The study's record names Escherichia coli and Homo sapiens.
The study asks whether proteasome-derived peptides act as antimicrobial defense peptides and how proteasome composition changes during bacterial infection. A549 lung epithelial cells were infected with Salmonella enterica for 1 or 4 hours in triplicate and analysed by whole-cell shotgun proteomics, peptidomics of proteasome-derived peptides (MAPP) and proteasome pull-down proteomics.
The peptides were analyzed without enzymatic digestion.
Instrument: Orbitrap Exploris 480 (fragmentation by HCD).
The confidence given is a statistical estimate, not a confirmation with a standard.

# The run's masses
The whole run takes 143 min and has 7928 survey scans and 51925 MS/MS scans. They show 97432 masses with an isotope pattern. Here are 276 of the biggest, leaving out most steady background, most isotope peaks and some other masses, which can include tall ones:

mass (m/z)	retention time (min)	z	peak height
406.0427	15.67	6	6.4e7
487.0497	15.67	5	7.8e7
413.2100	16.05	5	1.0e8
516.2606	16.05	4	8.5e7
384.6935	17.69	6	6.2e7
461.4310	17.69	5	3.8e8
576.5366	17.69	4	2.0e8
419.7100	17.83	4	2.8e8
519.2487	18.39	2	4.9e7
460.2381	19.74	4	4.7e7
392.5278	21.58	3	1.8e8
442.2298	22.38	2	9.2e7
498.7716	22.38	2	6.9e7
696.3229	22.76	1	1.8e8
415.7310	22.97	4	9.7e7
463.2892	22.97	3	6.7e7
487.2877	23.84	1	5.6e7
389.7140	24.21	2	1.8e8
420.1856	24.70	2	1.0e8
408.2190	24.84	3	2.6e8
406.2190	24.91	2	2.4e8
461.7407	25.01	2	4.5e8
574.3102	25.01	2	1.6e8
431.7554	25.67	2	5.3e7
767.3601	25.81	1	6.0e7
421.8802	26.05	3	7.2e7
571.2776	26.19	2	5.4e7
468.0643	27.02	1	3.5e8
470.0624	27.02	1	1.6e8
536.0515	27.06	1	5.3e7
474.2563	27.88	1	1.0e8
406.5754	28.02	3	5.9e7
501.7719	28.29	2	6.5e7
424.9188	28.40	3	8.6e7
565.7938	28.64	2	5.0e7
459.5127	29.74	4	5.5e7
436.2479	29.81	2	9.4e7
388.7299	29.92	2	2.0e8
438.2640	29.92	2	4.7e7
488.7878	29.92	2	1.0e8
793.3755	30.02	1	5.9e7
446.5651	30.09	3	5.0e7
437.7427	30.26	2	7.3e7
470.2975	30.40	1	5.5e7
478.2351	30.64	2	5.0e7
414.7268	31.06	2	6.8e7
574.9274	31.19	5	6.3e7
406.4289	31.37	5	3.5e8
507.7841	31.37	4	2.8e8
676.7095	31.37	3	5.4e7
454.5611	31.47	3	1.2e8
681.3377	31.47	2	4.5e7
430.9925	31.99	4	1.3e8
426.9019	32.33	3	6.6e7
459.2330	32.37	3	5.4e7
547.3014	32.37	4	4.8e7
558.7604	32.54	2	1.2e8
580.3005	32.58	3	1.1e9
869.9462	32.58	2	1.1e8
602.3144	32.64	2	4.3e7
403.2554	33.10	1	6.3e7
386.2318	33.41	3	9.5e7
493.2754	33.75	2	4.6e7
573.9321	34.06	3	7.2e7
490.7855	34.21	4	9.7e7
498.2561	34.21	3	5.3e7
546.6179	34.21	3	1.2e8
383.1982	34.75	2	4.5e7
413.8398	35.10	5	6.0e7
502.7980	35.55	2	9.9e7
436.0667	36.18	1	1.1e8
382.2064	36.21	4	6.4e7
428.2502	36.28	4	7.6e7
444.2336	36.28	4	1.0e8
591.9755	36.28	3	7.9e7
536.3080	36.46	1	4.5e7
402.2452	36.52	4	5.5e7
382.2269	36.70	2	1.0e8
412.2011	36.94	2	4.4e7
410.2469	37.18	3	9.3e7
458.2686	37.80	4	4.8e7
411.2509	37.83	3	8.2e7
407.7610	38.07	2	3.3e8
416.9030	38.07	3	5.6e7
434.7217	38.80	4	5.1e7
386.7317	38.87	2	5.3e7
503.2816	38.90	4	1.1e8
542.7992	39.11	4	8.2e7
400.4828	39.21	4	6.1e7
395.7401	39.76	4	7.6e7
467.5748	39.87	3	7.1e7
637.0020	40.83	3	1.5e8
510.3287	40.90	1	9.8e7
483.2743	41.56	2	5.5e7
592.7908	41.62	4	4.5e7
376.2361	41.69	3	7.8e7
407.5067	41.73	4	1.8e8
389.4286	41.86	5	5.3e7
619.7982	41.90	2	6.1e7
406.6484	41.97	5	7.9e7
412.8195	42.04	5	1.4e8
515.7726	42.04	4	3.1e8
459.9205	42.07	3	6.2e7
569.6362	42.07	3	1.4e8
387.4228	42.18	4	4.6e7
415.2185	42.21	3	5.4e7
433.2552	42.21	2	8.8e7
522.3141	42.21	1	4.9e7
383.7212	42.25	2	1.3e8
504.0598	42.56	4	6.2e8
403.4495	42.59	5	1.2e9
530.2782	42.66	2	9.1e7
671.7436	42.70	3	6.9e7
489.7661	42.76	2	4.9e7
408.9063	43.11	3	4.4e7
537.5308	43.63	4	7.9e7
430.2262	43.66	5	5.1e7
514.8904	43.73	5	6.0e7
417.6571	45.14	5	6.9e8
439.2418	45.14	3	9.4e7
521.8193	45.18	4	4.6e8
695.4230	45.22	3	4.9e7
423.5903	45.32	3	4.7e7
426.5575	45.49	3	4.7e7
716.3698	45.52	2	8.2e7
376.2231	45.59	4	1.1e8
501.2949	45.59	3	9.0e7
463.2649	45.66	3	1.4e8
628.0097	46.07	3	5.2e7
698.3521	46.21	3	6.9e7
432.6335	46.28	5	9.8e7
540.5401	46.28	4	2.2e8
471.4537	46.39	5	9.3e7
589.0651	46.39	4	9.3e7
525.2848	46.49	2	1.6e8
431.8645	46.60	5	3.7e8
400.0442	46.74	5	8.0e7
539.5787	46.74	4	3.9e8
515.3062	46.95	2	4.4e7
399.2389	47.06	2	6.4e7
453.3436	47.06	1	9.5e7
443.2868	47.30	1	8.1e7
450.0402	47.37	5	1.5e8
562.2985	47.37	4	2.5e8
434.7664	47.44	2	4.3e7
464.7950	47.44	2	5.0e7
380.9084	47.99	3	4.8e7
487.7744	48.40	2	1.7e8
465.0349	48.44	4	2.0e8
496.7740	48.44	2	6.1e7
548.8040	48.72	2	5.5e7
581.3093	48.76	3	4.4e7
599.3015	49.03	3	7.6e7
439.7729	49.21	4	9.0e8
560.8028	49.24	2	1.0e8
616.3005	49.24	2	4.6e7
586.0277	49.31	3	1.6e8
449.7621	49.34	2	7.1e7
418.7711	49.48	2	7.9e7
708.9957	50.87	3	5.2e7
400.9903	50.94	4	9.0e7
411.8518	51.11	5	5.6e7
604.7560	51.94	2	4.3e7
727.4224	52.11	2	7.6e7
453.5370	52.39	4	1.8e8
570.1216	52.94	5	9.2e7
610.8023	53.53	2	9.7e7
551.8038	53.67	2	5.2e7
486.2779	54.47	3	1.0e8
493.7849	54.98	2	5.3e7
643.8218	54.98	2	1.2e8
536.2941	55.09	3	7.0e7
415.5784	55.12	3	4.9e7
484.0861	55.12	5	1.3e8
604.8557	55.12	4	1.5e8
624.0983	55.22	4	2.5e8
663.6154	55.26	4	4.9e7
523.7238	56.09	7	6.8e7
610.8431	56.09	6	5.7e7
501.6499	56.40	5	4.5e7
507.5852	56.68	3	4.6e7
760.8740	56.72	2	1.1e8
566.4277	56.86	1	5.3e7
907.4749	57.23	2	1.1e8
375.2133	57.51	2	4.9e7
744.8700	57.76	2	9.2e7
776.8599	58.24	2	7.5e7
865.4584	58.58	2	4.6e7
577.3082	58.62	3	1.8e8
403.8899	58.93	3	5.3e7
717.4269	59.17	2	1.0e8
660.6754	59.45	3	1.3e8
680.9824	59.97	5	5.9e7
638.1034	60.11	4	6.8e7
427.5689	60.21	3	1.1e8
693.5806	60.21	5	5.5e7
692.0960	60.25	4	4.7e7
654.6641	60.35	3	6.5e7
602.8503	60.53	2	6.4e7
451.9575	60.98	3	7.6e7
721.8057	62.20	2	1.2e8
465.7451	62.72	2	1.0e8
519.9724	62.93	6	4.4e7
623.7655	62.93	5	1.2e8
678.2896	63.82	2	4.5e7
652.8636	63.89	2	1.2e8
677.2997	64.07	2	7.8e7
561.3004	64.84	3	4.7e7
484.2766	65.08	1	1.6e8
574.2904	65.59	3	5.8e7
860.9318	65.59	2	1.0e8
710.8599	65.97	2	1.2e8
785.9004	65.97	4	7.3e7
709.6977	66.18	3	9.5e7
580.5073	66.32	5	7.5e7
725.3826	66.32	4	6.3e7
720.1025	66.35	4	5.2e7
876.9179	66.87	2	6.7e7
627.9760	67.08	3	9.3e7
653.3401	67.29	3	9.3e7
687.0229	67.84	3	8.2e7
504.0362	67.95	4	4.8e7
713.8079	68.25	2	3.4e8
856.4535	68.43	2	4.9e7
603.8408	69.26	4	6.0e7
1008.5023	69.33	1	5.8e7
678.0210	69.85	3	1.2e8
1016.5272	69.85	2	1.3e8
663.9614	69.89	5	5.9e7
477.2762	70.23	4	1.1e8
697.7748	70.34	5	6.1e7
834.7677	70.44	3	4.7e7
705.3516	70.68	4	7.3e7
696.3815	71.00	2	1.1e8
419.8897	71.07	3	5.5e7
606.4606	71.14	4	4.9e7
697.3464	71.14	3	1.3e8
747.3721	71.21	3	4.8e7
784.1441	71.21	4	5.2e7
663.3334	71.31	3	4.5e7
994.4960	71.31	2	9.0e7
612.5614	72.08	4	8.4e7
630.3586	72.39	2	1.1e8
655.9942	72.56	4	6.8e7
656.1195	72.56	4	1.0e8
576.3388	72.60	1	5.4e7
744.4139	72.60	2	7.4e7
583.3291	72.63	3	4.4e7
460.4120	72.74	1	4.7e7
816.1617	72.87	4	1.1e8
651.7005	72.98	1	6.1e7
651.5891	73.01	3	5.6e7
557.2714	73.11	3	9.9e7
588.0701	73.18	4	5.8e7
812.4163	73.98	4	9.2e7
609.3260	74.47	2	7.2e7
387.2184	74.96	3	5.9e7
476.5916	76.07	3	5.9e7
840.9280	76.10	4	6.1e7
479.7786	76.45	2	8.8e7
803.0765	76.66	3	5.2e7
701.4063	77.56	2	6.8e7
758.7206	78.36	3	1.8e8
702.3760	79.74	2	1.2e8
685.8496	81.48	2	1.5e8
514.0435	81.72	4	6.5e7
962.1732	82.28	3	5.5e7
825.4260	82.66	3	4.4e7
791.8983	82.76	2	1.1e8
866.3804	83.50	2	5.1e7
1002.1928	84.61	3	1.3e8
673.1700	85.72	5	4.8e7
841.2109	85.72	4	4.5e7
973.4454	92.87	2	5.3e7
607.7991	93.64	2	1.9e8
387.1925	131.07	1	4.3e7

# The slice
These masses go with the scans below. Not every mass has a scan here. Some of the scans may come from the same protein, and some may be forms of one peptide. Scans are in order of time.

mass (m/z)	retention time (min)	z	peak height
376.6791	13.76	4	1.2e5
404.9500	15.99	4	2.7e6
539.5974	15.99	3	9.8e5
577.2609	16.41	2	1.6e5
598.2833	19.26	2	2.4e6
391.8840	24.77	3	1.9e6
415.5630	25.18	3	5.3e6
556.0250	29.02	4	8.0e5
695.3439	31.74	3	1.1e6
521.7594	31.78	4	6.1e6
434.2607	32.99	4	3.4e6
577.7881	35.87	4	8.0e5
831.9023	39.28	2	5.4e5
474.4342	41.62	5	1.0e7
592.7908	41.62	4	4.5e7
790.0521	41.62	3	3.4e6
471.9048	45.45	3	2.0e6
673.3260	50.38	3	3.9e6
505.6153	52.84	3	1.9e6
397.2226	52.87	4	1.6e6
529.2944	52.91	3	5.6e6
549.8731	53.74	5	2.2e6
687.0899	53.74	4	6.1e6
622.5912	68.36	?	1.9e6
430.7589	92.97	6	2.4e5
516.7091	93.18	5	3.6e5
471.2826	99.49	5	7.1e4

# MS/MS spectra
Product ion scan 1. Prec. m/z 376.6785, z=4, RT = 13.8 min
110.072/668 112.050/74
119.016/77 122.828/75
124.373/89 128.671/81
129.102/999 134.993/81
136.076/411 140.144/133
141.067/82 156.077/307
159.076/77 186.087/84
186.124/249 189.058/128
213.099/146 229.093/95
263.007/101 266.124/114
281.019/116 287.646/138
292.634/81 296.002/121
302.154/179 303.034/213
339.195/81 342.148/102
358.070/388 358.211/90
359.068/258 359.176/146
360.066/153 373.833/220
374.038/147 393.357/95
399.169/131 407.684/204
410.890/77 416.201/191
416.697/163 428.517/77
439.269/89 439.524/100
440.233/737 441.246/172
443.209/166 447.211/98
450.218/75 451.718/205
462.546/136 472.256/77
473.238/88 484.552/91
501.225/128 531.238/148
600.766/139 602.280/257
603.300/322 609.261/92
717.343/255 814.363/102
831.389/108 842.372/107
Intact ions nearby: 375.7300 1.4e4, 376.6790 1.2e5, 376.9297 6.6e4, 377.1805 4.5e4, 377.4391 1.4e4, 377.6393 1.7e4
Marked peaks:
156.077,y1 +H
213.099,y2 +G
440.233,y4 +AR
603.300,y5 +Y
302.154,y5++
717.343,y6 +N
359.176,y6++
831.389,y7 +N
416.201,y7++
451.718,y8++ +A
609.261,y11++ +EDA
159.076,b2 +TG
531.238,b5 +KED
266.124,b5++
602.280,b6 +A
450.218,b13+++
814.363,y7-NH3
407.684,y7-NH3++
443.209,y8-NH3++
600.766,y11-NH3++
141.067,b2-H2O
292.634,b6-H2O++
186.087,int(AN)
186.124,int(GK)
229.093,int(NN)
110.072,imm. H
136.076,imm. Y
Best candidate: TGKEDAANNYARGH
Conf.: 99%
Source protein: Tubulin alpha-1B chain (TUBA1B, P68363) (or a close relative)

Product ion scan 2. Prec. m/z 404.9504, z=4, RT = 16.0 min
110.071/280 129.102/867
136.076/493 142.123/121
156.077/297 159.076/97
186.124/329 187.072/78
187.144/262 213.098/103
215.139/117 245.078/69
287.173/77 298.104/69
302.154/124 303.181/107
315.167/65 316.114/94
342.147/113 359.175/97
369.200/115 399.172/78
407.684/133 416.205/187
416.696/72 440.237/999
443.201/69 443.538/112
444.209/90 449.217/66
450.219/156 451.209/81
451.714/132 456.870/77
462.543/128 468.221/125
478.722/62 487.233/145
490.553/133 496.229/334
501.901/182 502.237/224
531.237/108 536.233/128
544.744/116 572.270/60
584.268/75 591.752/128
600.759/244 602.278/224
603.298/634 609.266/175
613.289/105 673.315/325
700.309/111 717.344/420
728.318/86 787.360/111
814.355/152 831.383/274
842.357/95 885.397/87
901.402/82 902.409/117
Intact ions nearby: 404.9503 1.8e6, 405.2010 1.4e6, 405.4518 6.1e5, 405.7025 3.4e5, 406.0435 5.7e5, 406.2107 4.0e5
Against scan 1, this peptide measures about 113.09 Da heavier. The peaks in common include scan 1's y4, y5, y5++, y6, y6++, y7, y8++ and y11++.
Marked peaks:
156.077,y1 +H
213.098,y2 +G
369.200,y3 +R
440.237,y4 +A
603.298,y5 +Y
302.154,y5++
717.344,y6 +N
359.175,y6++
831.383,y7 +N
902.409,y8 +A
451.714,y8++
487.233,y9++ +A
544.744,y10++ +D
609.266,y11++ +E
673.315,y12++ +K
449.217,y12+++
468.221,y13+++ +G
501.901,y14+++ +T
215.139,b2 +IT
700.309,y6-NH3
814.355,y7-NH3
407.684,y7-NH3++
885.397,y8-NH3
443.201,y8-NH3++
478.722,y9-NH3++
536.233,y10-NH3++
600.759,y11-NH3++
187.144,a2
159.076,int(TG)
186.124,int(GK)
187.072,int(DA)
245.078,int(ED)
287.173,int(TGK)
298.104,int(EDA-H2O)
315.167,int(GKE)
316.114,int(EDA)
444.209,int(KEDA)
110.071,imm. H
136.076,imm. Y
502.237,y14+++ 13C
Best candidate: ITGKEDAANNYARGH
Conf.: 99%
Source protein: Tubulin alpha-1B chain (TUBA1B, P68363) (or a close relative)

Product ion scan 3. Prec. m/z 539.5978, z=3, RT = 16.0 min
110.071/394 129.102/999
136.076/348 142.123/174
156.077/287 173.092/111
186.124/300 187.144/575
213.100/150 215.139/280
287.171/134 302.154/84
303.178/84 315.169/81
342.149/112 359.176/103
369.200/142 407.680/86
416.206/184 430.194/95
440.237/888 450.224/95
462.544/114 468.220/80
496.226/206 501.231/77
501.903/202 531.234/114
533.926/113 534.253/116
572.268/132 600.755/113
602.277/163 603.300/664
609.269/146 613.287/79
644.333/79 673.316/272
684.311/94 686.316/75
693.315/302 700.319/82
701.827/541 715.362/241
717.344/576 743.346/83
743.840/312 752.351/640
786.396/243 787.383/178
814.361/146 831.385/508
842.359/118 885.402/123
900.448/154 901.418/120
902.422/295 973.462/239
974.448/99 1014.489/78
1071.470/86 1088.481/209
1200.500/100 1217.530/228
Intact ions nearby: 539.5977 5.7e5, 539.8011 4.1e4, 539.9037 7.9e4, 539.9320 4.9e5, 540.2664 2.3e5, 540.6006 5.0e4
Same neutral mass as scan 2, in a different charge state and at about the same time. Shared peaks include that scan's y6, y6++, y7, y8, y11++, y12++, y13+++ and y14+++.
Marked peaks:
156.077,y1 +H
213.100,y2 +G
369.200,y3 +R
440.237,y4 +A
603.300,y5 +Y
302.154,y5++
717.344,y6 +N
359.176,y6++
831.385,y7 +N
902.422,y8 +A
973.462,y9 +A
1088.481,y10 +D
1217.530,y11 +E
609.269,y11++
673.316,y12++ +K
701.827,y13++ +G
468.220,y13+++
752.351,y14++ +T
501.903,y14+++
215.139,b2 +IT
715.362,b7
786.396,b8 +A
900.448,b9 +N
1014.489,b10 +N
700.319,y6-NH3
814.361,y7-NH3
407.680,y7-NH3++
885.402,y8-NH3
1071.470,y10-NH3
1200.500,y11-NH3
600.755,y11-NH3++
693.315,y13-NH3++
743.346,y14-H2O++
743.840,y14-NH3++
187.144,a2
533.926,precursor-NH3+++
186.124,int(GK)
287.171,int(TGK)
315.169,int(GKE)
430.194,int(GKED)
110.071,imm. H
136.076,imm. Y
Best candidate: ITGKEDAANNYARGH
Conf.: 99%
Source protein: Tubulin alpha-1B chain (TUBA1B, P68363) (or a close relative)

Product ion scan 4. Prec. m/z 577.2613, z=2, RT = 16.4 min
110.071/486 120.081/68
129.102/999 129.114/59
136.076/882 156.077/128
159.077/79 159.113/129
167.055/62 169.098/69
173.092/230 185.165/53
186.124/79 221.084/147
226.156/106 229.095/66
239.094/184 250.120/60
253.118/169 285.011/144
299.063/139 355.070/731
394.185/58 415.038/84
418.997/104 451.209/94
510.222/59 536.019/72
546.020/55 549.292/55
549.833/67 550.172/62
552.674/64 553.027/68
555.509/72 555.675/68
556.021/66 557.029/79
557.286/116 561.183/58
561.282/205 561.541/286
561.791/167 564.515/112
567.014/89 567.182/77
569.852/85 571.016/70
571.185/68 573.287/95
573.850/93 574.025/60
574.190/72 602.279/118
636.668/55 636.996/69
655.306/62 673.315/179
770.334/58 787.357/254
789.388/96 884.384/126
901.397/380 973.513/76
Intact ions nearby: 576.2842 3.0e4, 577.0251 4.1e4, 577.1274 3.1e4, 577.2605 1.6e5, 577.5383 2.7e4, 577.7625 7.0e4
Relative to scan 1, the neutral mass is about 350.18 Da lighter. The peaks in common include scan 1's b2 and b6. Shifted by that mass: scan 1's y5 to 253.118 (y2 here).
Marked peaks:
253.118,y2 +YA
159.077,b2 +TG
602.279,b6
673.315,b7 +A
787.357,b8 +N
394.185,b8++
901.397,b9 +N
451.209,b9++
655.306,b7-H2O
770.334,b8-NH3
884.384,b9-NH3
136.076,imm. Y
Best candidate: TGKEDAANNYA
Conf.: 98%
Source protein: Tubulin alpha-1B chain (TUBA1B, P68363) (or a close relative)

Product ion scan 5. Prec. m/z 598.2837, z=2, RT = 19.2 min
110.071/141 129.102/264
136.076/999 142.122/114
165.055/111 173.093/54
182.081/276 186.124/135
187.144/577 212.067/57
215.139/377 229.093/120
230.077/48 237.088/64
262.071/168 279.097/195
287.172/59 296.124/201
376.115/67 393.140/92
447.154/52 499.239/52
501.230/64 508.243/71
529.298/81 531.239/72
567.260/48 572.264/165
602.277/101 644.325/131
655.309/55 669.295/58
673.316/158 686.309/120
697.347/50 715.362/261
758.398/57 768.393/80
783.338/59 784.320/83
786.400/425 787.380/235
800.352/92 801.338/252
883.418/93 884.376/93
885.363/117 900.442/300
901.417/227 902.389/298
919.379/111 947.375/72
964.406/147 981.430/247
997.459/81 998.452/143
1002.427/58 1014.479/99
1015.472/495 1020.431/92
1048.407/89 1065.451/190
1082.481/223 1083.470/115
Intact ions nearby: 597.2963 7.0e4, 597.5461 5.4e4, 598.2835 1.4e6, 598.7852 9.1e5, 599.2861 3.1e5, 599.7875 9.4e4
Relative to scan 3, this peptide measures about 421.22 Da lighter. Shared peaks include scan 3's b2, b7, b8, b9 and b10. Shifted by that mass: that scan's y5 to 182.081 (y1 here), y6 to 296.124 (y2 here).
Marked peaks:
182.081,y1 +Y
296.124,y2 +N
981.430,y9
1082.481,y10 +T
215.139,b2 +IT
529.298,b5 +GKE
644.325,b6 +D
715.362,b7 +A
786.400,b8 +A
900.442,b9 +N
1014.479,b10 +N
279.097,y2-NH3
393.140,y3-NH3
964.406,y9-NH3
1065.451,y10-NH3
697.347,b7-H2O
768.393,b8-H2O
883.418,b9-NH3
997.459,b10-NH3
187.144,a2
186.124,int(GK)
229.093,int(NN)
287.172,int(TGK)
136.076,imm. Y
Best candidate: ITGKEDAANNY
Conf.: 99%
Source protein: Tubulin alpha-1B chain (TUBA1B, P68363) (or a close relative)

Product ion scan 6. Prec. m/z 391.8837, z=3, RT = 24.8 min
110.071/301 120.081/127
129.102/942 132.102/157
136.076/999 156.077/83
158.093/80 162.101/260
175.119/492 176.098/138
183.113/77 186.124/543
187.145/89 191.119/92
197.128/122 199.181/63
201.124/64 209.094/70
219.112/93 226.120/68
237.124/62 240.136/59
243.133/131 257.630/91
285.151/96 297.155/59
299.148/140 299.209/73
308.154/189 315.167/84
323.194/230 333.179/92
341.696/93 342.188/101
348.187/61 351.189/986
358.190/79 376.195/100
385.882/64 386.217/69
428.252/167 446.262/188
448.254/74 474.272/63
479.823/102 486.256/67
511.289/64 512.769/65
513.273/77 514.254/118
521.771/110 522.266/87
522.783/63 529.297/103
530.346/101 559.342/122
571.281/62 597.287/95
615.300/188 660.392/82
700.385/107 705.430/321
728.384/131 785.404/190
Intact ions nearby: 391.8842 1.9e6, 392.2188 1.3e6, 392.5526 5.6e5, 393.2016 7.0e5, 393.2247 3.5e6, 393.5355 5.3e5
Marked peaks:
132.102,y1 +I
446.262,y4 +GKE
559.342,y5 +I
660.392,y6 +T
351.189,b3 +RGH
176.098,b3++
514.254,b4 +Y
257.630,b4++
615.300,b5 +T
308.154,b5++
728.384,b6 +I
785.404,b7 +G
521.771,b9++ +KE
243.133,y2-H2O
428.252,y4-H2O
333.179,b3-H2O
597.287,b5-H2O
299.148,b5-H2O++
512.769,b9-H2O++
323.194,a3
486.256,a4
700.385,a6
385.882,precursor-H2O+++
186.124,int(GK)
297.155,int(GKE-H2O)
299.209,int(IGK)
315.167,int(GKE)
110.071,imm. H
136.076,imm. Y
386.217,precursor-H2O+++ 13C
513.273,b9-H2O++ 13C
Best candidate: RGHYTIGKEI
Conf.: 99%
Source protein: Tubulin alpha-1B chain (TUBA1B, P68363) (or a close relative)

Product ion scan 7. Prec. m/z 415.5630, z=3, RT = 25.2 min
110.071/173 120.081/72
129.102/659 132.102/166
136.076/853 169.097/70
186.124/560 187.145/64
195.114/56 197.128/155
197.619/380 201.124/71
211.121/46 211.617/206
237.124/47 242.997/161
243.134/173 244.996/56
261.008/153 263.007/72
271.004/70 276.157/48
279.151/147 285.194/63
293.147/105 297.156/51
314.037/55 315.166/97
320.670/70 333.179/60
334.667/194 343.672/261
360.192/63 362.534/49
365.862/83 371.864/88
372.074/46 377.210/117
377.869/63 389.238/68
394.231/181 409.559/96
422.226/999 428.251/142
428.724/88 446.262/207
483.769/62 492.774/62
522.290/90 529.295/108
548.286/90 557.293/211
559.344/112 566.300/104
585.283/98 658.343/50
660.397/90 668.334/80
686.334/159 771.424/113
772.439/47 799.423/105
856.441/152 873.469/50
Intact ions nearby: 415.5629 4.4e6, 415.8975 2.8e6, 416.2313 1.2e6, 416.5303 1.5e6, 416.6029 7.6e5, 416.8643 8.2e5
Against scan 6, the neutral mass is about 71.04 Da heavier. The peaks in common include that scan's y1, y4, y5 and y6. Shifted by that mass, divided by the ion's charge: that scan's b3 to 422.226 (b4 here), b3++ to 211.617 (b4++ here), b4 to 585.283 (b5 here), b4++ to 293.147 (b5++ here), b5 to 686.334 (b6 here).
Marked peaks:
132.102,y1 +I
389.238,y3 +KE
446.262,y4 +G
559.344,y5 +I
660.397,y6 +T
422.226,b4
211.617,b4++
585.283,b5 +Y
293.147,b5++
686.334,b6 +T
343.672,b6++
799.423,b7 +I
856.441,b8 +G
428.724,b8++
492.774,b9++ +K
557.293,b10++ +E
243.134,y2-H2O
428.251,y4-H2O
211.121,b2-NH3
668.334,b6-H2O
334.667,b6-H2O++
483.769,b9-H2O++
548.286,b10-H2O++
394.231,a4
658.343,a6
771.424,a7
409.559,precursor-H2O+++
186.124,int(GK)
297.156,int(GKE-H2O)
315.166,int(GKE)
110.071,imm. H
136.076,imm. Y
Best candidate: ARGHYTIGKEI
Conf.: 99%
Source protein: Tubulin alpha-1B chain (TUBA1B, P68363) (or a close relative)

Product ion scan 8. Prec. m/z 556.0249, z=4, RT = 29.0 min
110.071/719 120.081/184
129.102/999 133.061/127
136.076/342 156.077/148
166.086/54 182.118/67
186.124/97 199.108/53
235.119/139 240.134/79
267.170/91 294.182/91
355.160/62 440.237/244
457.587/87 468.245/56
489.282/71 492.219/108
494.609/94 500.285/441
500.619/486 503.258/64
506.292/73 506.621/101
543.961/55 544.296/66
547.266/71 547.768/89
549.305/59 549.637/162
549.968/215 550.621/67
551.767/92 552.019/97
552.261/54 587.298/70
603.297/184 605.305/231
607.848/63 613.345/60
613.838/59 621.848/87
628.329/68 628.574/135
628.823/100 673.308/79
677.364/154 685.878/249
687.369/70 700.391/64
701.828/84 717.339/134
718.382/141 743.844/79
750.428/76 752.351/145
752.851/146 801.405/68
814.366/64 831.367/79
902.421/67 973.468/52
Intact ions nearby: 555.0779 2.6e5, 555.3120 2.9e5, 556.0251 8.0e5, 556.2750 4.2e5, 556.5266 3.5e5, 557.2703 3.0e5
Against scan 2, the neutral mass is about 604.30 Da heavier. Recurring here: scan 2's y1, y4, y5, y6, y8 and y12++.
Marked peaks:
156.077,y1 +H
440.237,y4 +ARG
603.297,y5 +Y
717.339,y6 +N
902.421,y8 +AN
973.468,y9 +A
673.308,y12++ +KED
701.828,y13++ +G
752.351,y14++ +T
235.119,b2 +HP
492.219,b4 +EQ
605.305,b5 +L
718.382,b6 +I
814.366,y7-NH3
743.844,y14-NH3++
587.298,b5-H2O
700.391,b6-H2O
551.767,precursor-NH3++++
355.160,int(PEQ)
468.245,int(PEQL)
110.071,imm. H
136.076,imm. Y
552.019,precursor-NH3++++ 13C
752.851,y14++ 13C
Best candidate: HPEQLITGKEDAANNYARGH
Conf.: 99%
Source protein: Tubulin alpha-1B chain (TUBA1B, P68363) (or a close relative)

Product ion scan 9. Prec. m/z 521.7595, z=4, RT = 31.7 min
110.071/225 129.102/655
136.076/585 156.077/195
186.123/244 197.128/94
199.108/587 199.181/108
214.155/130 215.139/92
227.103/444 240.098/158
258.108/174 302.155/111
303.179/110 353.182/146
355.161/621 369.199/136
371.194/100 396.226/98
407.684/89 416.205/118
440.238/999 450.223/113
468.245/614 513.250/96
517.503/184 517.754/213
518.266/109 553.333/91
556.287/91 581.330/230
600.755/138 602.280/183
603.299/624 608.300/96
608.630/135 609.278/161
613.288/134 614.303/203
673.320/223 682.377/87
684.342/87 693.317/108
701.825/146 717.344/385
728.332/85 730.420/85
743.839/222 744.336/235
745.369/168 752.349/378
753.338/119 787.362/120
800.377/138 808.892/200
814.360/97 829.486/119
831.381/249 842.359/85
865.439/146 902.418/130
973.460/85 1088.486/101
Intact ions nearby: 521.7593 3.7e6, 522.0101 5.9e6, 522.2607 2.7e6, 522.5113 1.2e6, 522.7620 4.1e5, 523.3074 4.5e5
Against scan 8, this peptide measures about 137.06 Da lighter. Shared peaks include scan 8's y4, y5, y6, y8, y9, y12++, y13++ and y14++. Moved by the same mass: that scan's b4 to 355.161 (b3 here), b5 to 468.245 (b4 here), b6 to 581.330 (b5 here).
Marked peaks:
156.077,y1 +H
369.199,y3 +RG
440.238,y4 +A
603.299,y5 +Y
302.155,y5++
717.344,y6 +N
831.381,y7 +N
902.418,y8 +A
973.460,y9 +A
1088.486,y10 +D
673.320,y12++ +KE
701.825,y13++ +G
752.349,y14++ +T
808.892,y15++ +I
865.439,y16++ +L
227.103,b2 +PE
355.161,b3 +Q
468.245,b4 +L
581.330,b5 +I
682.377,b6 +T
556.287,b10++
684.342,b13++ +AAN
814.360,y7-NH3
407.684,y7-NH3++
600.755,y11-NH3++
693.317,y13-NH3++
743.839,y14-NH3++
800.377,y15-NH3++
199.108,a2
553.333,a5
517.503,precursor-NH3++++
186.123,int(GK)
197.128,int(IT-H2O)
215.139,int(IT)
240.098,int(EQ-H2O)
258.108,int(EQ)
353.182,int(EQL-H2O)
371.194,int(EQL)
110.071,imm. H
136.076,imm. Y
517.754,precursor-NH3++++ 13C
744.336,y14-NH3++ 13C
Best candidate: PEQLITGKEDAANNYARGH
Conf.: 99%
Source protein: Tubulin alpha-1B chain (TUBA1B, P68363) (or a close relative)

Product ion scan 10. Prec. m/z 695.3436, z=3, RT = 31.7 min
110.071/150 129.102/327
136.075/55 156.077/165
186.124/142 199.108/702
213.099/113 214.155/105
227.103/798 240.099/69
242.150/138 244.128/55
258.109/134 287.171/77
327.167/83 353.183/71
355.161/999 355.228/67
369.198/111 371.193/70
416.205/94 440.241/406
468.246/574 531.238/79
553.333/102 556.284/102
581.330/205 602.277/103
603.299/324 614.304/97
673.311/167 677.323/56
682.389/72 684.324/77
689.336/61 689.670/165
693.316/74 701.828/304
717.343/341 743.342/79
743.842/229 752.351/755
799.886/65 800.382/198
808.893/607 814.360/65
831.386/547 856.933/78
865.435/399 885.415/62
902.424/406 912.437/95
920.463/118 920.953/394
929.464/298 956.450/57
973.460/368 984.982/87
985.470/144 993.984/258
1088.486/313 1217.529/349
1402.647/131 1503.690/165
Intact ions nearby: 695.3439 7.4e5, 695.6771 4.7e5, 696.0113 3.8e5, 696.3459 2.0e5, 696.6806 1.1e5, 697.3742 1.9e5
The same neutral mass as scan 9, in a different charge state and at about the same time. Recurring here: that scan's y8, y9, y10, y12++, y13++, y14++, y15++ and y16++.
Marked peaks:
156.077,y1 +H
213.099,y2 +G
369.198,y3 +R
440.241,y4 +A
603.299,y5 +Y
717.343,y6 +N
831.386,y7 +N
902.424,y8 +A
973.460,y9 +A
1088.486,y10 +D
1217.529,y11 +E
673.311,y12++ +K
1402.647,y13 +G
701.828,y13++
1503.690,y14 +T
752.351,y14++
808.893,y15++ +I
865.435,y16++ +L
929.464,y17++ +Q
993.984,y18++ +E
227.103,b2 +PE
355.161,b3 +Q
468.246,b4 +L
581.330,b5 +I
556.284,b10++
814.360,y7-NH3
693.316,y13-NH3++
743.342,y14-H2O++
743.842,y14-NH3++
799.886,y15-H2O++
800.382,y15-NH3++
920.463,y17-H2O++
920.953,y17-NH3++
984.982,y18-H2O++
985.470,y18-NH3++
199.108,a2
327.167,a3
553.333,a5
689.336,precursor-H2O+++
689.670,precursor-NH3+++
186.124,int(GK)
214.155,int(QL-CO)
240.099,int(EQ-H2O)
242.150,int(QL)
258.109,int(EQ)
287.171,int(TGK)
353.183,int(EQL-H2O)
371.193,int(EQL)
110.071,imm. H
136.075,imm. Y
Best candidate: PEQLITGKEDAANNYARGH
Conf.: 99%
Source protein: Tubulin alpha-1B chain (TUBA1B, P68363) (or a close relative)

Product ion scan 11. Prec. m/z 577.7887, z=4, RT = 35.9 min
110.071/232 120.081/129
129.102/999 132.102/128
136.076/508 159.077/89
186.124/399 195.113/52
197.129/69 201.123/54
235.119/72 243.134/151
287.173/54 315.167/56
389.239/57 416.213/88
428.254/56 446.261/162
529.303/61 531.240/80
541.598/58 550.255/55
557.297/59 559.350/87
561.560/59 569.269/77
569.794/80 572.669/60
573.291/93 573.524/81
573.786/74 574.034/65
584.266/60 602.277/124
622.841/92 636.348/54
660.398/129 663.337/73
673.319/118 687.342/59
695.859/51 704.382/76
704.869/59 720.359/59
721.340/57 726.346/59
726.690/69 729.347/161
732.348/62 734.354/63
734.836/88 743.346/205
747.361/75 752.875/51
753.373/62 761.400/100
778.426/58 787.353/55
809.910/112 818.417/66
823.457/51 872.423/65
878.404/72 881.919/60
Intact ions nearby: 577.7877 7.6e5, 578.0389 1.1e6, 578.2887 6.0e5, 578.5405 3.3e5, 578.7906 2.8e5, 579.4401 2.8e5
Compared with scan 1, this peptide measures about 804.44 Da heavier. Recurring here: that scan's b2, b5 and b6. Moved by the same mass, divided by the ion's charge: scan 1's y5++ to 704.382 (y12++ here), y6++ to 761.400 (y13++ here), y7++ to 818.417 (y14++ here).
Marked peaks:
132.102,y1 +I
389.239,y3 +KE
446.261,y4 +G
559.350,y5 +I
660.398,y6 +T
823.457,y7 +Y
622.841,y11++
704.382,y12++ +Y
761.400,y13++ +N
818.417,y14++ +N
159.077,b2 +TG
287.173,b3 +K
416.213,b4 +E
531.240,b5 +D
602.277,b6 +A
673.319,b7 +A
787.353,b8 +N
743.346,b14++
550.255,b15+++ +Y
726.346,b20+++
243.134,y2-H2O
428.254,y4-H2O
695.859,y12-NH3++
752.875,y13-NH3++
809.910,y14-NH3++
584.266,b6-H2O
734.354,b14-H2O++
734.836,b14-NH3++
573.291,precursor-H2O++++
573.524,precursor-NH3++++
186.124,int(GK)
315.167,int(GKE)
110.071,imm. H
136.076,imm. Y
753.373,y13-NH3++ 13C
Best candidate: TGKEDAANNYARGHYTIGKEI
Conf.: 99%
Source protein: Tubulin alpha-1B chain (TUBA1B, P68363) (or a close relative)

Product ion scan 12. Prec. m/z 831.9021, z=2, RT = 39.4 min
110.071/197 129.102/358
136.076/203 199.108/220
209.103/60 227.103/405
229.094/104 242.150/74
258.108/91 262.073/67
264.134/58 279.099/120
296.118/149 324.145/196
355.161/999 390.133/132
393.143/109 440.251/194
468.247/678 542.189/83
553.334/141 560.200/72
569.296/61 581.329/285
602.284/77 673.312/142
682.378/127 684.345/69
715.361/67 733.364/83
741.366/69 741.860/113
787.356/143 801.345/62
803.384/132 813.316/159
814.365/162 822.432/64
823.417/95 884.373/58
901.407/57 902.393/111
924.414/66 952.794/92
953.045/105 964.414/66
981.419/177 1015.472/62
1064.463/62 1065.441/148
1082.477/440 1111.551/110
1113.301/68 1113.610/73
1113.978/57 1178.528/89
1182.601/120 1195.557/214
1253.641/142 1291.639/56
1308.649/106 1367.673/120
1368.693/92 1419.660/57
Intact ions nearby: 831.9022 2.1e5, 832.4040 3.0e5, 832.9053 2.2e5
Compared with scan 9, the neutral mass is about 421.22 Da lighter. Shared peaks include that scan's b2, b3, b4, b5, b6 and b13++.
Marked peaks:
924.414,y8
981.419,y9 +G
1082.477,y10 +T
1195.557,y11 +I
1308.649,y12 +L
227.103,b2 +PE
355.161,b3 +Q
468.247,b4 +L
581.329,b5 +I
682.378,b6 +T
1111.551,b10
1182.601,b11 +A
1253.641,b12 +A
1367.673,b13 +N
684.345,b13++
741.366,b14++ +N
279.099,y2-NH3
393.143,y3-NH3
1064.463,y10-H2O
1065.441,y10-NH3
1178.528,y11-NH3
1419.660,y13-NH3
199.108,a2
440.251,a4
553.334,a5
229.094,int(NN)
242.150,int(QL)
258.108,int(EQ)
136.076,imm. Y
Best candidate: PEQLITGKEDAANNY
Conf.: 99%
Source protein: Tubulin alpha-1B chain (TUBA1B, P68363) (or a close relative)

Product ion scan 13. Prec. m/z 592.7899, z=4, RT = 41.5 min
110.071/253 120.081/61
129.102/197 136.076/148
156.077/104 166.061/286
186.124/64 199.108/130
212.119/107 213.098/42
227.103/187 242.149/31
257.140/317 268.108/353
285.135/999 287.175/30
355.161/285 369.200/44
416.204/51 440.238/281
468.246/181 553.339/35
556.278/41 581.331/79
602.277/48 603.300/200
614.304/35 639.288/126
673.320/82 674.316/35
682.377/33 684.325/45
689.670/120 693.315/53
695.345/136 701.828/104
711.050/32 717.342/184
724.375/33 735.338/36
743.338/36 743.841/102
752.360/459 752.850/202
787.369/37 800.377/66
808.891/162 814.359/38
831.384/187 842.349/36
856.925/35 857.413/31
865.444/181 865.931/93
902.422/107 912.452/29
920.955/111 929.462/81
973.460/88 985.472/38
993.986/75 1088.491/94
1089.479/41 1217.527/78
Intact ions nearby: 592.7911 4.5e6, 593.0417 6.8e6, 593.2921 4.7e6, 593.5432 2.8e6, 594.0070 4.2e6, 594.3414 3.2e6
Relative to scan 8, this peptide measures about 147.06 Da heavier. Shared peaks include that scan's y1, y4, y5, y6, y8, y9, y12++ and y13++. Shifted by that mass: that scan's b4 to 639.288 (b5 here).
Marked peaks:
156.077,y1 +H
213.098,y2 +G
369.200,y3 +R
440.238,y4 +A
603.300,y5 +Y
717.342,y6 +N
831.384,y7 +N
902.422,y8 +A
973.460,y9 +A
1088.491,y10 +D
1217.527,y11 +E
673.320,y12++ +K
701.828,y13++ +G
808.891,y15++ +IT
929.462,y17++ +QL
993.986,y18++ +E
695.345,y19+++ +P
285.135,b2 +FH
639.288,b5 +PEQ
814.359,y7-NH3
693.315,y13-NH3++
743.338,y14-H2O++
743.841,y14-NH3++
800.377,y15-NH3++
856.925,y16-NH3++
920.955,y17-NH3++
985.472,y18-NH3++
735.338,b6-NH3
257.140,a2
186.124,int(GK)
199.108,int(PE-CO)
227.103,int(PE)
242.149,int(QL)
355.161,int(PEQ)
468.246,int(PEQL)
581.331,int(PEQLI)
682.377,int(PEQLIT)
110.071,imm. H
120.081,imm. F
136.076,imm. Y
Best candidate: FHPEQLITGKEDAANNYARGH
Conf.: 99%
Source protein: Tubulin alpha-1B chain (TUBA1B, P68363) (or a close relative)

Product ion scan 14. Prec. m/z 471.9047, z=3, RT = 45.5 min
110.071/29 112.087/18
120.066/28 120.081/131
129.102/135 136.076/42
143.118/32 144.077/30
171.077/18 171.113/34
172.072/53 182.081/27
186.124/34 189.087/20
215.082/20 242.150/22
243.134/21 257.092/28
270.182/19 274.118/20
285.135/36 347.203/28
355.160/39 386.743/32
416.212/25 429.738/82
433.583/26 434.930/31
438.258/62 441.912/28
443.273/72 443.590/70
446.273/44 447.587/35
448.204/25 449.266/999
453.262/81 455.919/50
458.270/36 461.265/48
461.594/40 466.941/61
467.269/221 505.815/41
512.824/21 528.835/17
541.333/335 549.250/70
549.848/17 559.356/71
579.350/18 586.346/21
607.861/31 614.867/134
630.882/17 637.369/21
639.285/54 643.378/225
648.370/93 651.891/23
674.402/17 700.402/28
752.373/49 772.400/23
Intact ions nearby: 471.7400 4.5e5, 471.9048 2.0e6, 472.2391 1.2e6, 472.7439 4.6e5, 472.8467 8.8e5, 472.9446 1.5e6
Marked peaks:
448.204,y4
549.250,y5 +T
285.135,b2 +FH
639.285,b5 +PEQ
752.373,b6 +L
110.071,imm. H
120.081,imm. F
Best candidate: FHPEQLITGKED
Conf.: 90%
Source protein: Tubulin alpha-1B chain (TUBA1B, P68363) (or a close relative)

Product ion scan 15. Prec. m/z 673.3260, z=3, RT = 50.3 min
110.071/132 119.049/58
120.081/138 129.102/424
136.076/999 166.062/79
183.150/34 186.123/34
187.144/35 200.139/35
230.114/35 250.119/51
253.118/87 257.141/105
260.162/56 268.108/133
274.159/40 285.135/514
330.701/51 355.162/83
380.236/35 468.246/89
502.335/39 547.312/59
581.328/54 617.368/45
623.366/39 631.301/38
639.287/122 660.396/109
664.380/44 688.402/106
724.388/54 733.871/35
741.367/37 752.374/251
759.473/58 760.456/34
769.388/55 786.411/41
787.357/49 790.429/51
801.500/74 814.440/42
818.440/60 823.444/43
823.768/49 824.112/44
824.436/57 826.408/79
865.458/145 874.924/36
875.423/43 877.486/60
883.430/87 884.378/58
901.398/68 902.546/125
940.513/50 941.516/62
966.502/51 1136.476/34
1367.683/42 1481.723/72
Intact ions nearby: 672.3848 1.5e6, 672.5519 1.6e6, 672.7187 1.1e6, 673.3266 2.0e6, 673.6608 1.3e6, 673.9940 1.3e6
Against scan 13, this peptide measures about 350.17 Da lighter. The peaks in common include that scan's b2 and b5. Moved by the same mass: that scan's y5 to 253.118 (y2 here).
Marked peaks:
253.118,y2 +YA
285.135,b2 +FH
639.287,b5 +PEQ
752.374,b6 +L
865.458,b7 +I
966.502,b8 +T
733.871,b13++
769.388,b14++ +A
826.408,b15++ +N
883.430,b16++ +N
1136.476,y11-NH3
874.924,b16-NH3++
257.141,a2
186.123,int(GK)
355.162,int(PEQ)
468.246,int(PEQL)
581.328,int(PEQLI)
110.071,imm. H
120.081,imm. F
136.076,imm. Y
875.423,b16-NH3++ 13C
Best candidate: FHPEQLITGKEDAANNYA
Conf.: 99%
Source protein: Tubulin alpha-1B chain (TUBA1B, P68363) (or a close relative)

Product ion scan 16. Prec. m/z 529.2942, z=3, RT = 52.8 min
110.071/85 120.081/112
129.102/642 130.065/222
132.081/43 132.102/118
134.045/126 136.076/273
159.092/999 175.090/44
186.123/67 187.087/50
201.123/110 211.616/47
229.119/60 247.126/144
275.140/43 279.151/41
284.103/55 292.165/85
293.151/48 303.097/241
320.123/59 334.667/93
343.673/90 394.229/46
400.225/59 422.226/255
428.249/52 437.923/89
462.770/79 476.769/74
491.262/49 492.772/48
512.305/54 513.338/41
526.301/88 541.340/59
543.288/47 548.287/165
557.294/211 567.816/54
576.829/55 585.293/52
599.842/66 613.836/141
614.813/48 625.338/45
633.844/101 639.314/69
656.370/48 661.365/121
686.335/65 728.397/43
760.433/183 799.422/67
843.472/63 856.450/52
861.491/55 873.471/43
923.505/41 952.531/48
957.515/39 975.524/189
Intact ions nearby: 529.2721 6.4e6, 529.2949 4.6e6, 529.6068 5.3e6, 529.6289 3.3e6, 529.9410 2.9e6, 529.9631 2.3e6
Compared with scan 7, this peptide measures about 341.19 Da heavier. Recurring here: scan 7's b5++, b6, b6++, b7, b8, b9++, b10++ and y1.
Marked peaks:
132.102,y1 +L
247.126,y2 +D
394.229,y7++
422.226,b4
211.616,b4++
585.293,b5 +Y
293.151,b5++
686.335,b6 +T
343.673,b6++
799.422,b7 +I
856.450,b8 +G
492.772,b9++ +K
557.294,b10++ +E
613.836,b11++ +I
229.119,y2-H2O
334.667,b6-H2O++
548.287,b10-H2O++
661.365,b12-H2O++
428.249,int(IGKE)
110.071,imm. H
136.076,imm. Y
Best candidate: ARGHYTIGKEIIDL
Conf.: 99%
Source protein: Tubulin alpha-1B chain (TUBA1B, P68363) (or a close relative)

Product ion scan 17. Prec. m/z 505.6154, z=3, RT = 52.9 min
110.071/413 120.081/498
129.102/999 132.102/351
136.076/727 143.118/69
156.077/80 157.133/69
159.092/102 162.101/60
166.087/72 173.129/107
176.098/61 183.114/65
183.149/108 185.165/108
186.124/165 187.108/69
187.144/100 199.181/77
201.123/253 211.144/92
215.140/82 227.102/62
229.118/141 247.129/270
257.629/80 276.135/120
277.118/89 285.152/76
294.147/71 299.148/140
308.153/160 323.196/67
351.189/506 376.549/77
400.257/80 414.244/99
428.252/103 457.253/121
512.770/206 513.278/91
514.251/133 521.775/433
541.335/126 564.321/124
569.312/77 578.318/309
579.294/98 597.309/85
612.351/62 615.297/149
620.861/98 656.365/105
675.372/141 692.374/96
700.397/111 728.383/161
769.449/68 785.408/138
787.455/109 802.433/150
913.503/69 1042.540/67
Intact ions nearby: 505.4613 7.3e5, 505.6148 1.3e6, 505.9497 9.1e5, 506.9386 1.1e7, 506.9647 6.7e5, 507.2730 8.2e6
Against scan 16, the neutral mass is about 71.04 Da lighter. Recurring here: scan 16's y1 and y2. Shifted by that mass, divided by the ion's charge: scan 16's b4 to 351.189 (b3 here), b4++ to 176.098 (b3++ here), b5 to 514.251 (b4 here), b5++ to 257.629 (b4++ here), b6 to 615.297 (b5 here).
Marked peaks:
132.102,y1 +L
247.129,y2 +D
787.455,y7
351.189,b3 +RGH
176.098,b3++
514.251,b4 +Y
257.629,b4++
615.297,b5 +T
308.153,b5++
728.383,b6 +I
785.408,b7 +G
913.503,b8 +K
457.253,b8++
1042.540,b9 +E
521.775,b9++
578.318,b10++ +I
692.374,b12++ +ID
229.118,y2-H2O
769.449,y7-H2O
299.148,b5-H2O++
512.770,b9-H2O++
569.312,b10-H2O++
323.196,a3
186.124,int(GK)
187.144,int(TI-CO)
215.140,int(TI)
400.257,int(TIGK)
428.252,int(IGKE)
110.071,imm. H
136.076,imm. Y
Best candidate: RGHYTIGKEIIDL
Conf.: 99%
Source protein: Tubulin alpha-1B chain (TUBA1B, P68363) (or a close relative)

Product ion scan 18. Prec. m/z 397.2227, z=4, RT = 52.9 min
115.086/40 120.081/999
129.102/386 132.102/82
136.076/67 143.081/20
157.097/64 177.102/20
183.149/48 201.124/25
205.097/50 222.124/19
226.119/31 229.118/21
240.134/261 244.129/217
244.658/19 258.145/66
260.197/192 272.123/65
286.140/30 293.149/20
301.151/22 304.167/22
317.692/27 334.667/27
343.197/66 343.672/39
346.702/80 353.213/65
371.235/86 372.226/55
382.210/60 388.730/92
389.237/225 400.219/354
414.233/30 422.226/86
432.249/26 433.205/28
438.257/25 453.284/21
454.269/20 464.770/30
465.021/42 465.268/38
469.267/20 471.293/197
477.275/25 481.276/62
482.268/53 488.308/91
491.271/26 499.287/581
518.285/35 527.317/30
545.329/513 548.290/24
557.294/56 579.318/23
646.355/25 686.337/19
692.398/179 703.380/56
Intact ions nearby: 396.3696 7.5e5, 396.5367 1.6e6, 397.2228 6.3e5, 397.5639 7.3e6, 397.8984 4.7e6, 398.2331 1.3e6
The same neutral mass as scan 16, in a different charge state and at about the same time. Shared peaks include scan 16's b4, b5++, b6, b6++, b10++ and y1.
Marked peaks:
132.102,y1 +L
422.226,b4
293.149,b5++ +Y
686.337,b6 +T
343.672,b6++
557.294,b10++
229.118,y2-H2O
334.667,b6-H2O++
548.290,b10-H2O++
136.076,imm. Y
Best candidate: ARGHYTIGKEIIDL
Conf.: 90%
Source protein: Tubulin alpha-1B chain (TUBA1B, P68363) (or a close relative)
Further peaks fit a co-eluting peptide: KDGVVFGVEKL, charge 3, m/z 397.56; its peaks: b2 244.129, y2 260.197, b3 301.151, y3 389.237, b4 400.219, y4 488.308, b5 499.287, y5 545.329, b6 646.355, y6 692.398, b7 703.380

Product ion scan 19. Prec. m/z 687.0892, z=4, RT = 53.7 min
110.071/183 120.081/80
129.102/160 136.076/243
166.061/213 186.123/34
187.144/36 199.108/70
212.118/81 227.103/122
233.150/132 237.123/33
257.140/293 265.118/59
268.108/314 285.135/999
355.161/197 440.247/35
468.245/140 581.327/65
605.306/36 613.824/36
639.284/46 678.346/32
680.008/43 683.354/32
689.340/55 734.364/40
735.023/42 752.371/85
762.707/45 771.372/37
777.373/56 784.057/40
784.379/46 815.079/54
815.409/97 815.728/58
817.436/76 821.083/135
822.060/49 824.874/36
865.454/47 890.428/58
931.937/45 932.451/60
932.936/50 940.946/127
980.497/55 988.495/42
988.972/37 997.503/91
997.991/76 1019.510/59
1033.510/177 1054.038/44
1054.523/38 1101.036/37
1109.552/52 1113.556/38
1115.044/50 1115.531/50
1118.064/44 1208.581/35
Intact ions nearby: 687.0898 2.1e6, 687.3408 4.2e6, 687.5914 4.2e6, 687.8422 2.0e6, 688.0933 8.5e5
Relative to scan 13, this peptide measures about 377.20 Da heavier. Shared peaks include that scan's b2 and b5. Shifted by that mass, divided by the ion's charge: that scan's y4 to 817.436 (y7 here), y5 to 980.497 (y8 here), y7 to 1208.581 (y10 here), y13++ to 890.428 (y16++ here), y15++ to 997.503 (y18++ here).
Marked peaks:
233.150,y2 +TI
817.436,y7
980.497,y8 +Y
1208.581,y10 +NN
890.428,y16++
940.946,y17++ +T
997.503,y18++ +I
1054.038,y19++ +L
1118.064,y20++ +Q
821.083,y22+++ +PE
285.135,b2 +FH
639.284,b5 +PEQ
752.371,b6 +L
865.454,b7 +I
784.057,b21+++
931.937,y17-H2O++
932.451,y17-NH3++
988.495,y18-H2O++
988.972,y18-NH3++
1109.552,y20-NH3++
734.364,b6-H2O
689.340,b12-H2O++
257.140,a2
186.123,int(GK)
199.108,int(PE-CO)
227.103,int(PE)
237.123,int(YT-CO)
265.118,int(YT)
355.161,int(PEQ)
468.245,int(PEQL)
581.327,int(PEQLI)
110.071,imm. H
120.081,imm. F
136.076,imm. Y
Best candidate: FHPEQLITGKEDAANNYARGHYTI
Conf.: 90%
Source protein: Tubulin alpha-1B chain (TUBA1B, P68363) (or a close relative)

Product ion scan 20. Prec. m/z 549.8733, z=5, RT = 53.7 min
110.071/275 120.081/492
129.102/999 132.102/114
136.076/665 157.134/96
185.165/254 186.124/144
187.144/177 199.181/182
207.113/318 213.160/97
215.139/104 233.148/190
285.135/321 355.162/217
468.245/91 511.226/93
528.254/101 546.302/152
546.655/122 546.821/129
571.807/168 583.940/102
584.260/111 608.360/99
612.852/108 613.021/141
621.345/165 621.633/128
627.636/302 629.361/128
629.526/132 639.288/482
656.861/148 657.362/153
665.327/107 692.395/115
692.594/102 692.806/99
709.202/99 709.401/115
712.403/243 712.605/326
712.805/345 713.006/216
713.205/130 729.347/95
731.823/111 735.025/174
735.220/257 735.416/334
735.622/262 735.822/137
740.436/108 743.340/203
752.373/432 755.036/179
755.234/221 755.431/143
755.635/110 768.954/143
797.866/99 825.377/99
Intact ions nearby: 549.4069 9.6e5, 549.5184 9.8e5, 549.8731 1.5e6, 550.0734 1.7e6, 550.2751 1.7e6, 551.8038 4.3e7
Same neutral mass as scan 19, in a different charge state and at about the same time. Shared peaks include scan 19's b2, b5, b6 and y2.
Marked peaks:
132.102,y1 +I
233.148,y2 +T
797.866,y14++
627.636,y17+++ +TGK
665.327,y18+++ +I
285.135,b2 +FH
511.226,b4 +PE
639.288,b5 +Q
752.373,b6 +L
215.139,y2-H2O
355.162,int(PEQ)
468.245,int(PEQL)
110.071,imm. H
120.081,imm. F
136.076,imm. Y
Best candidate: FHPEQLITGKEDAANNYARGHYTI
Conf.: 90%
Source protein: Tubulin alpha-1B chain (TUBA1B, P68363) (or a close relative)

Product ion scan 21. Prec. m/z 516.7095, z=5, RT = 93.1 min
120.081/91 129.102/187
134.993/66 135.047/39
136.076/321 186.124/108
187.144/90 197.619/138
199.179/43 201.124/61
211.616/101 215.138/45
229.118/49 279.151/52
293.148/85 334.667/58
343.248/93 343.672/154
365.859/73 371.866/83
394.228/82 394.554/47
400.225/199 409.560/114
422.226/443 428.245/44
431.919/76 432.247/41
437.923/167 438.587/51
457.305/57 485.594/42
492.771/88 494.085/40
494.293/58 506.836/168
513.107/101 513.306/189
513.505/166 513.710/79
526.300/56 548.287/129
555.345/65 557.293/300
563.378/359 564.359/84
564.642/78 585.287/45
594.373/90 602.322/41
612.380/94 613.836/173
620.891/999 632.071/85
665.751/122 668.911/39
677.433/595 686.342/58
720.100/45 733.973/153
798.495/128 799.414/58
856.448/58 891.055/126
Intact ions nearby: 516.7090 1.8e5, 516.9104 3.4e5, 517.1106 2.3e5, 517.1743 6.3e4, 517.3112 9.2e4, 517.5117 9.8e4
Relative to scan 18, the neutral mass is about 993.65 Da heavier. Shared peaks include that scan's b4, b5++, b6, b6++ and b10++.
Marked peaks:
343.248,y5++
457.305,y7++ +LD
506.836,y8++ +V
563.378,y9++ +L
620.891,y10++ +D
677.433,y11++ +I
733.973,y12++ +I
798.495,y13++ +E
891.055,y15++ +GK
594.373,y15+++
632.071,y16+++ +I
665.751,y17+++ +T
720.100,y18+++ +Y
422.226,b4
211.616,b4++
585.287,b5 +Y
293.148,b5++
686.342,b6 +T
343.672,b6++
799.414,b7 +I
856.448,b8 +G
492.771,b9++ +K
557.293,b10++ +E
371.866,b10+++
613.836,b11++ +I
409.560,b11+++
485.594,b13+++ +ID
612.380,y10-NH3++
668.911,y11-NH3++
334.667,b6-H2O++
548.287,b10-H2O++
513.107,precursor-H2O^5
513.306,precursor-NH3^5
186.124,int(GK)
187.144,int(TI-CO)
201.124,int(ID-CO)
215.138,int(TI)
229.118,int(ID)
136.076,imm. Y
513.505,precursor-NH3^5 13C
513.710,precursor-NH3^5 13C2
Best candidate: ARGHYTIGKEIIDLVLDRIRKL
Conf.: 99%
Source protein: Tubulin alpha-1B chain (TUBA1B, P68363) (or a close relative)

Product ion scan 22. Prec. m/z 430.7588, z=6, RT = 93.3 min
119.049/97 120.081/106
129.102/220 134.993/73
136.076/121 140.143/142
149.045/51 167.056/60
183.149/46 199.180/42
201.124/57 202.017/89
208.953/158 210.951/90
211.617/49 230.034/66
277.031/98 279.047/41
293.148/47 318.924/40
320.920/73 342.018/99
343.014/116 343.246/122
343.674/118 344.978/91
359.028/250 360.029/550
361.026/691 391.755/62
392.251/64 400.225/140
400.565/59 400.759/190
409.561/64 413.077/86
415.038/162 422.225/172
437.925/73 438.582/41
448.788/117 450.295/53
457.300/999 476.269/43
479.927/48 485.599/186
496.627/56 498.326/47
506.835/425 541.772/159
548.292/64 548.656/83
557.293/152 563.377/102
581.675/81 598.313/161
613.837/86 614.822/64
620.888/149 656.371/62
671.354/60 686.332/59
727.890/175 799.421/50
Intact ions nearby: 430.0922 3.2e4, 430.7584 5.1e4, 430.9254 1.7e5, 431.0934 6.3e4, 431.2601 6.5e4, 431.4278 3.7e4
The same neutral mass as scan 21, in a different charge state and at about the same time. The peaks in common include scan 21's b11++, b11+++, b13+++, y5++, y7++, y8++, y9++ and y10++.
Marked peaks:
343.246,y5++
400.759,y6++ +D
457.300,y7++ +L
506.835,y8++ +V
563.377,y9++ +L
620.888,y10++ +D
422.225,b4
211.617,b4++
293.148,b5++ +Y
686.332,b6 +T
343.674,b6++
799.421,b7 +I
557.293,b10++ +GKE
613.837,b11++ +I
409.561,b11+++
727.890,b13++ +ID
485.599,b13+++
391.755,y6-H2O++
392.251,y6-NH3++
448.788,y7-NH3++
498.326,y8-NH3++
548.292,b10-H2O++
136.076,imm. Y
Best candidate: ARGHYTIGKEIIDLVLDRIRKL
Conf.: 99%
Source protein: Tubulin alpha-1B chain (TUBA1B, P68363) (or a close relative)

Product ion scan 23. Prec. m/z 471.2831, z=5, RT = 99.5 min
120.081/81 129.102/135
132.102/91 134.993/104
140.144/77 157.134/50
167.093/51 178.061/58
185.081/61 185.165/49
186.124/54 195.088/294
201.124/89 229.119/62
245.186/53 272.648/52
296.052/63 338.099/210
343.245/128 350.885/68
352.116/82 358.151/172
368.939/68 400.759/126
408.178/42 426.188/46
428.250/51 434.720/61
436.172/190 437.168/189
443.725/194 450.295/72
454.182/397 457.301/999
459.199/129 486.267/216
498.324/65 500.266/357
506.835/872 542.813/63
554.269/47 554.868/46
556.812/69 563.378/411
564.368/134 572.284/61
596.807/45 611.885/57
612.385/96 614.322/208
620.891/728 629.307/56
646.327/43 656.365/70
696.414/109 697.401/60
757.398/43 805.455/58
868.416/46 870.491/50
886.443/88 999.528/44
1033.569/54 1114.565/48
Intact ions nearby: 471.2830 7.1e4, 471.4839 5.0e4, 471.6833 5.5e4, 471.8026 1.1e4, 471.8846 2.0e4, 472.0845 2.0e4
Relative to scan 22, the neutral mass is about 227.13 Da lighter. Shared peaks include scan 22's y5++, y6++, y7++, y8++, y9++ and y10++. Shifted by that mass, divided by the ion's charge: that scan's b6 to 459.199 (b4 here), b7 to 572.284 (b5 here), b10++ to 443.725 (b8++ here), b11++ to 500.266 (b9++ here), b13++ to 614.322 (b11++ here).
Marked peaks:
132.102,y1 +L
343.245,y5++
400.759,y6++ +D
457.301,y7++ +L
506.835,y8++ +V
563.378,y9++ +L
620.891,y10++ +D
195.088,b2 +GH
358.151,b3 +Y
459.199,b4 +T
572.284,b5 +I
629.307,b6 +G
757.398,b7 +K
886.443,b8 +E
443.725,b8++
999.528,b9 +I
500.266,b9++
556.812,b10++ +I
614.322,b11++ +D
498.324,y8-NH3++
554.868,y9-NH3++
611.885,y10-H2O++
554.269,b5-H2O
434.720,b8-H2O++
167.093,a2
186.124,int(GK)
201.124,int(ID-CO)
229.119,int(ID)
428.250,int(IGKE)
Best candidate: GHYTIGKEIIDLVLDRIRKL
Conf.: 99%
Source protein: Tubulin alpha-1B chain (TUBA1B, P68363) (or a close relative)

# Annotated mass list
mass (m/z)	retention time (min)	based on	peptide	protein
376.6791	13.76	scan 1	TGKEDAANNYARGH	TUBA1B (or a close relative)
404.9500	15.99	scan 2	ITGKEDAANNYARGH	TUBA1B (or a close relative)
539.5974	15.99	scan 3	ITGKEDAANNYARGH	TUBA1B (or a close relative)
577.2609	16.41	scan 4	TGKEDAANNYA	TUBA1B (or a close relative)
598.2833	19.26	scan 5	ITGKEDAANNY	TUBA1B (or a close relative)
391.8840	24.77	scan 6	RGHYTIGKEI	TUBA1B (or a close relative)
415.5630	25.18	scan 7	ARGHYTIGKEI	TUBA1B (or a close relative)
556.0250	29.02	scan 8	HPEQLITGKEDAANNYARGH	TUBA1B (or a close relative)
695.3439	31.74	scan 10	PEQLITGKEDAANNYARGH	TUBA1B (or a close relative)
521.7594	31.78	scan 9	PEQLITGKEDAANNYARGH	TUBA1B (or a close relative)
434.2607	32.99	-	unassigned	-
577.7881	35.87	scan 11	TGKEDAANNYARGHYTIGKEI	TUBA1B (or a close relative)
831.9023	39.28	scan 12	PEQLITGKEDAANNY	TUBA1B (or a close relative)
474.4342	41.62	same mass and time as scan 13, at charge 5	FHPEQLITGKEDAANNYARGH	TUBA1B (or a close relative)
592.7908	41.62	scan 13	FHPEQLITGKEDAANNYARGH	TUBA1B (or a close relative)
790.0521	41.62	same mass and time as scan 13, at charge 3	FHPEQLITGKEDAANNYARGH	TUBA1B (or a close relative)
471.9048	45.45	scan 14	FHPEQLITGKED	TUBA1B (or a close relative)
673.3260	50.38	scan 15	FHPEQLITGKEDAANNYA	TUBA1B (or a close relative)
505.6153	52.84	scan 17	RGHYTIGKEIIDL	TUBA1B (or a close relative)
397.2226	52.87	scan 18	ARGHYTIGKEIIDL	TUBA1B (or a close relative)
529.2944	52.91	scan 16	ARGHYTIGKEIIDL	TUBA1B (or a close relative)
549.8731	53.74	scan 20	FHPEQLITGKEDAANNYARGHYTI	TUBA1B (or a close relative)
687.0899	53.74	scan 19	FHPEQLITGKEDAANNYARGHYTI	TUBA1B (or a close relative)
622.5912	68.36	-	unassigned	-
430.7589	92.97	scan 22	ARGHYTIGKEIIDLVLDRIRKL	TUBA1B (or a close relative)
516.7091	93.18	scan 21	ARGHYTIGKEIIDLVLDRIRKL	TUBA1B (or a close relative)
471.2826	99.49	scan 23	GHYTIGKEIIDLVLDRIRKL	TUBA1B (or a close relative)

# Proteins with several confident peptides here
- Scans 1, 2, 3, 4, 5, 6, 7, 8, 9, 10, 11, 12, 13, 14, 15, 16, 17, 18, 19, 20, 21, 22 and 23: 18 peptides of Tubulin alpha-1B chain (TUBA1B, P68363). These scans cover residues 87-125 of its 451 residues. Each could also come from a close relative.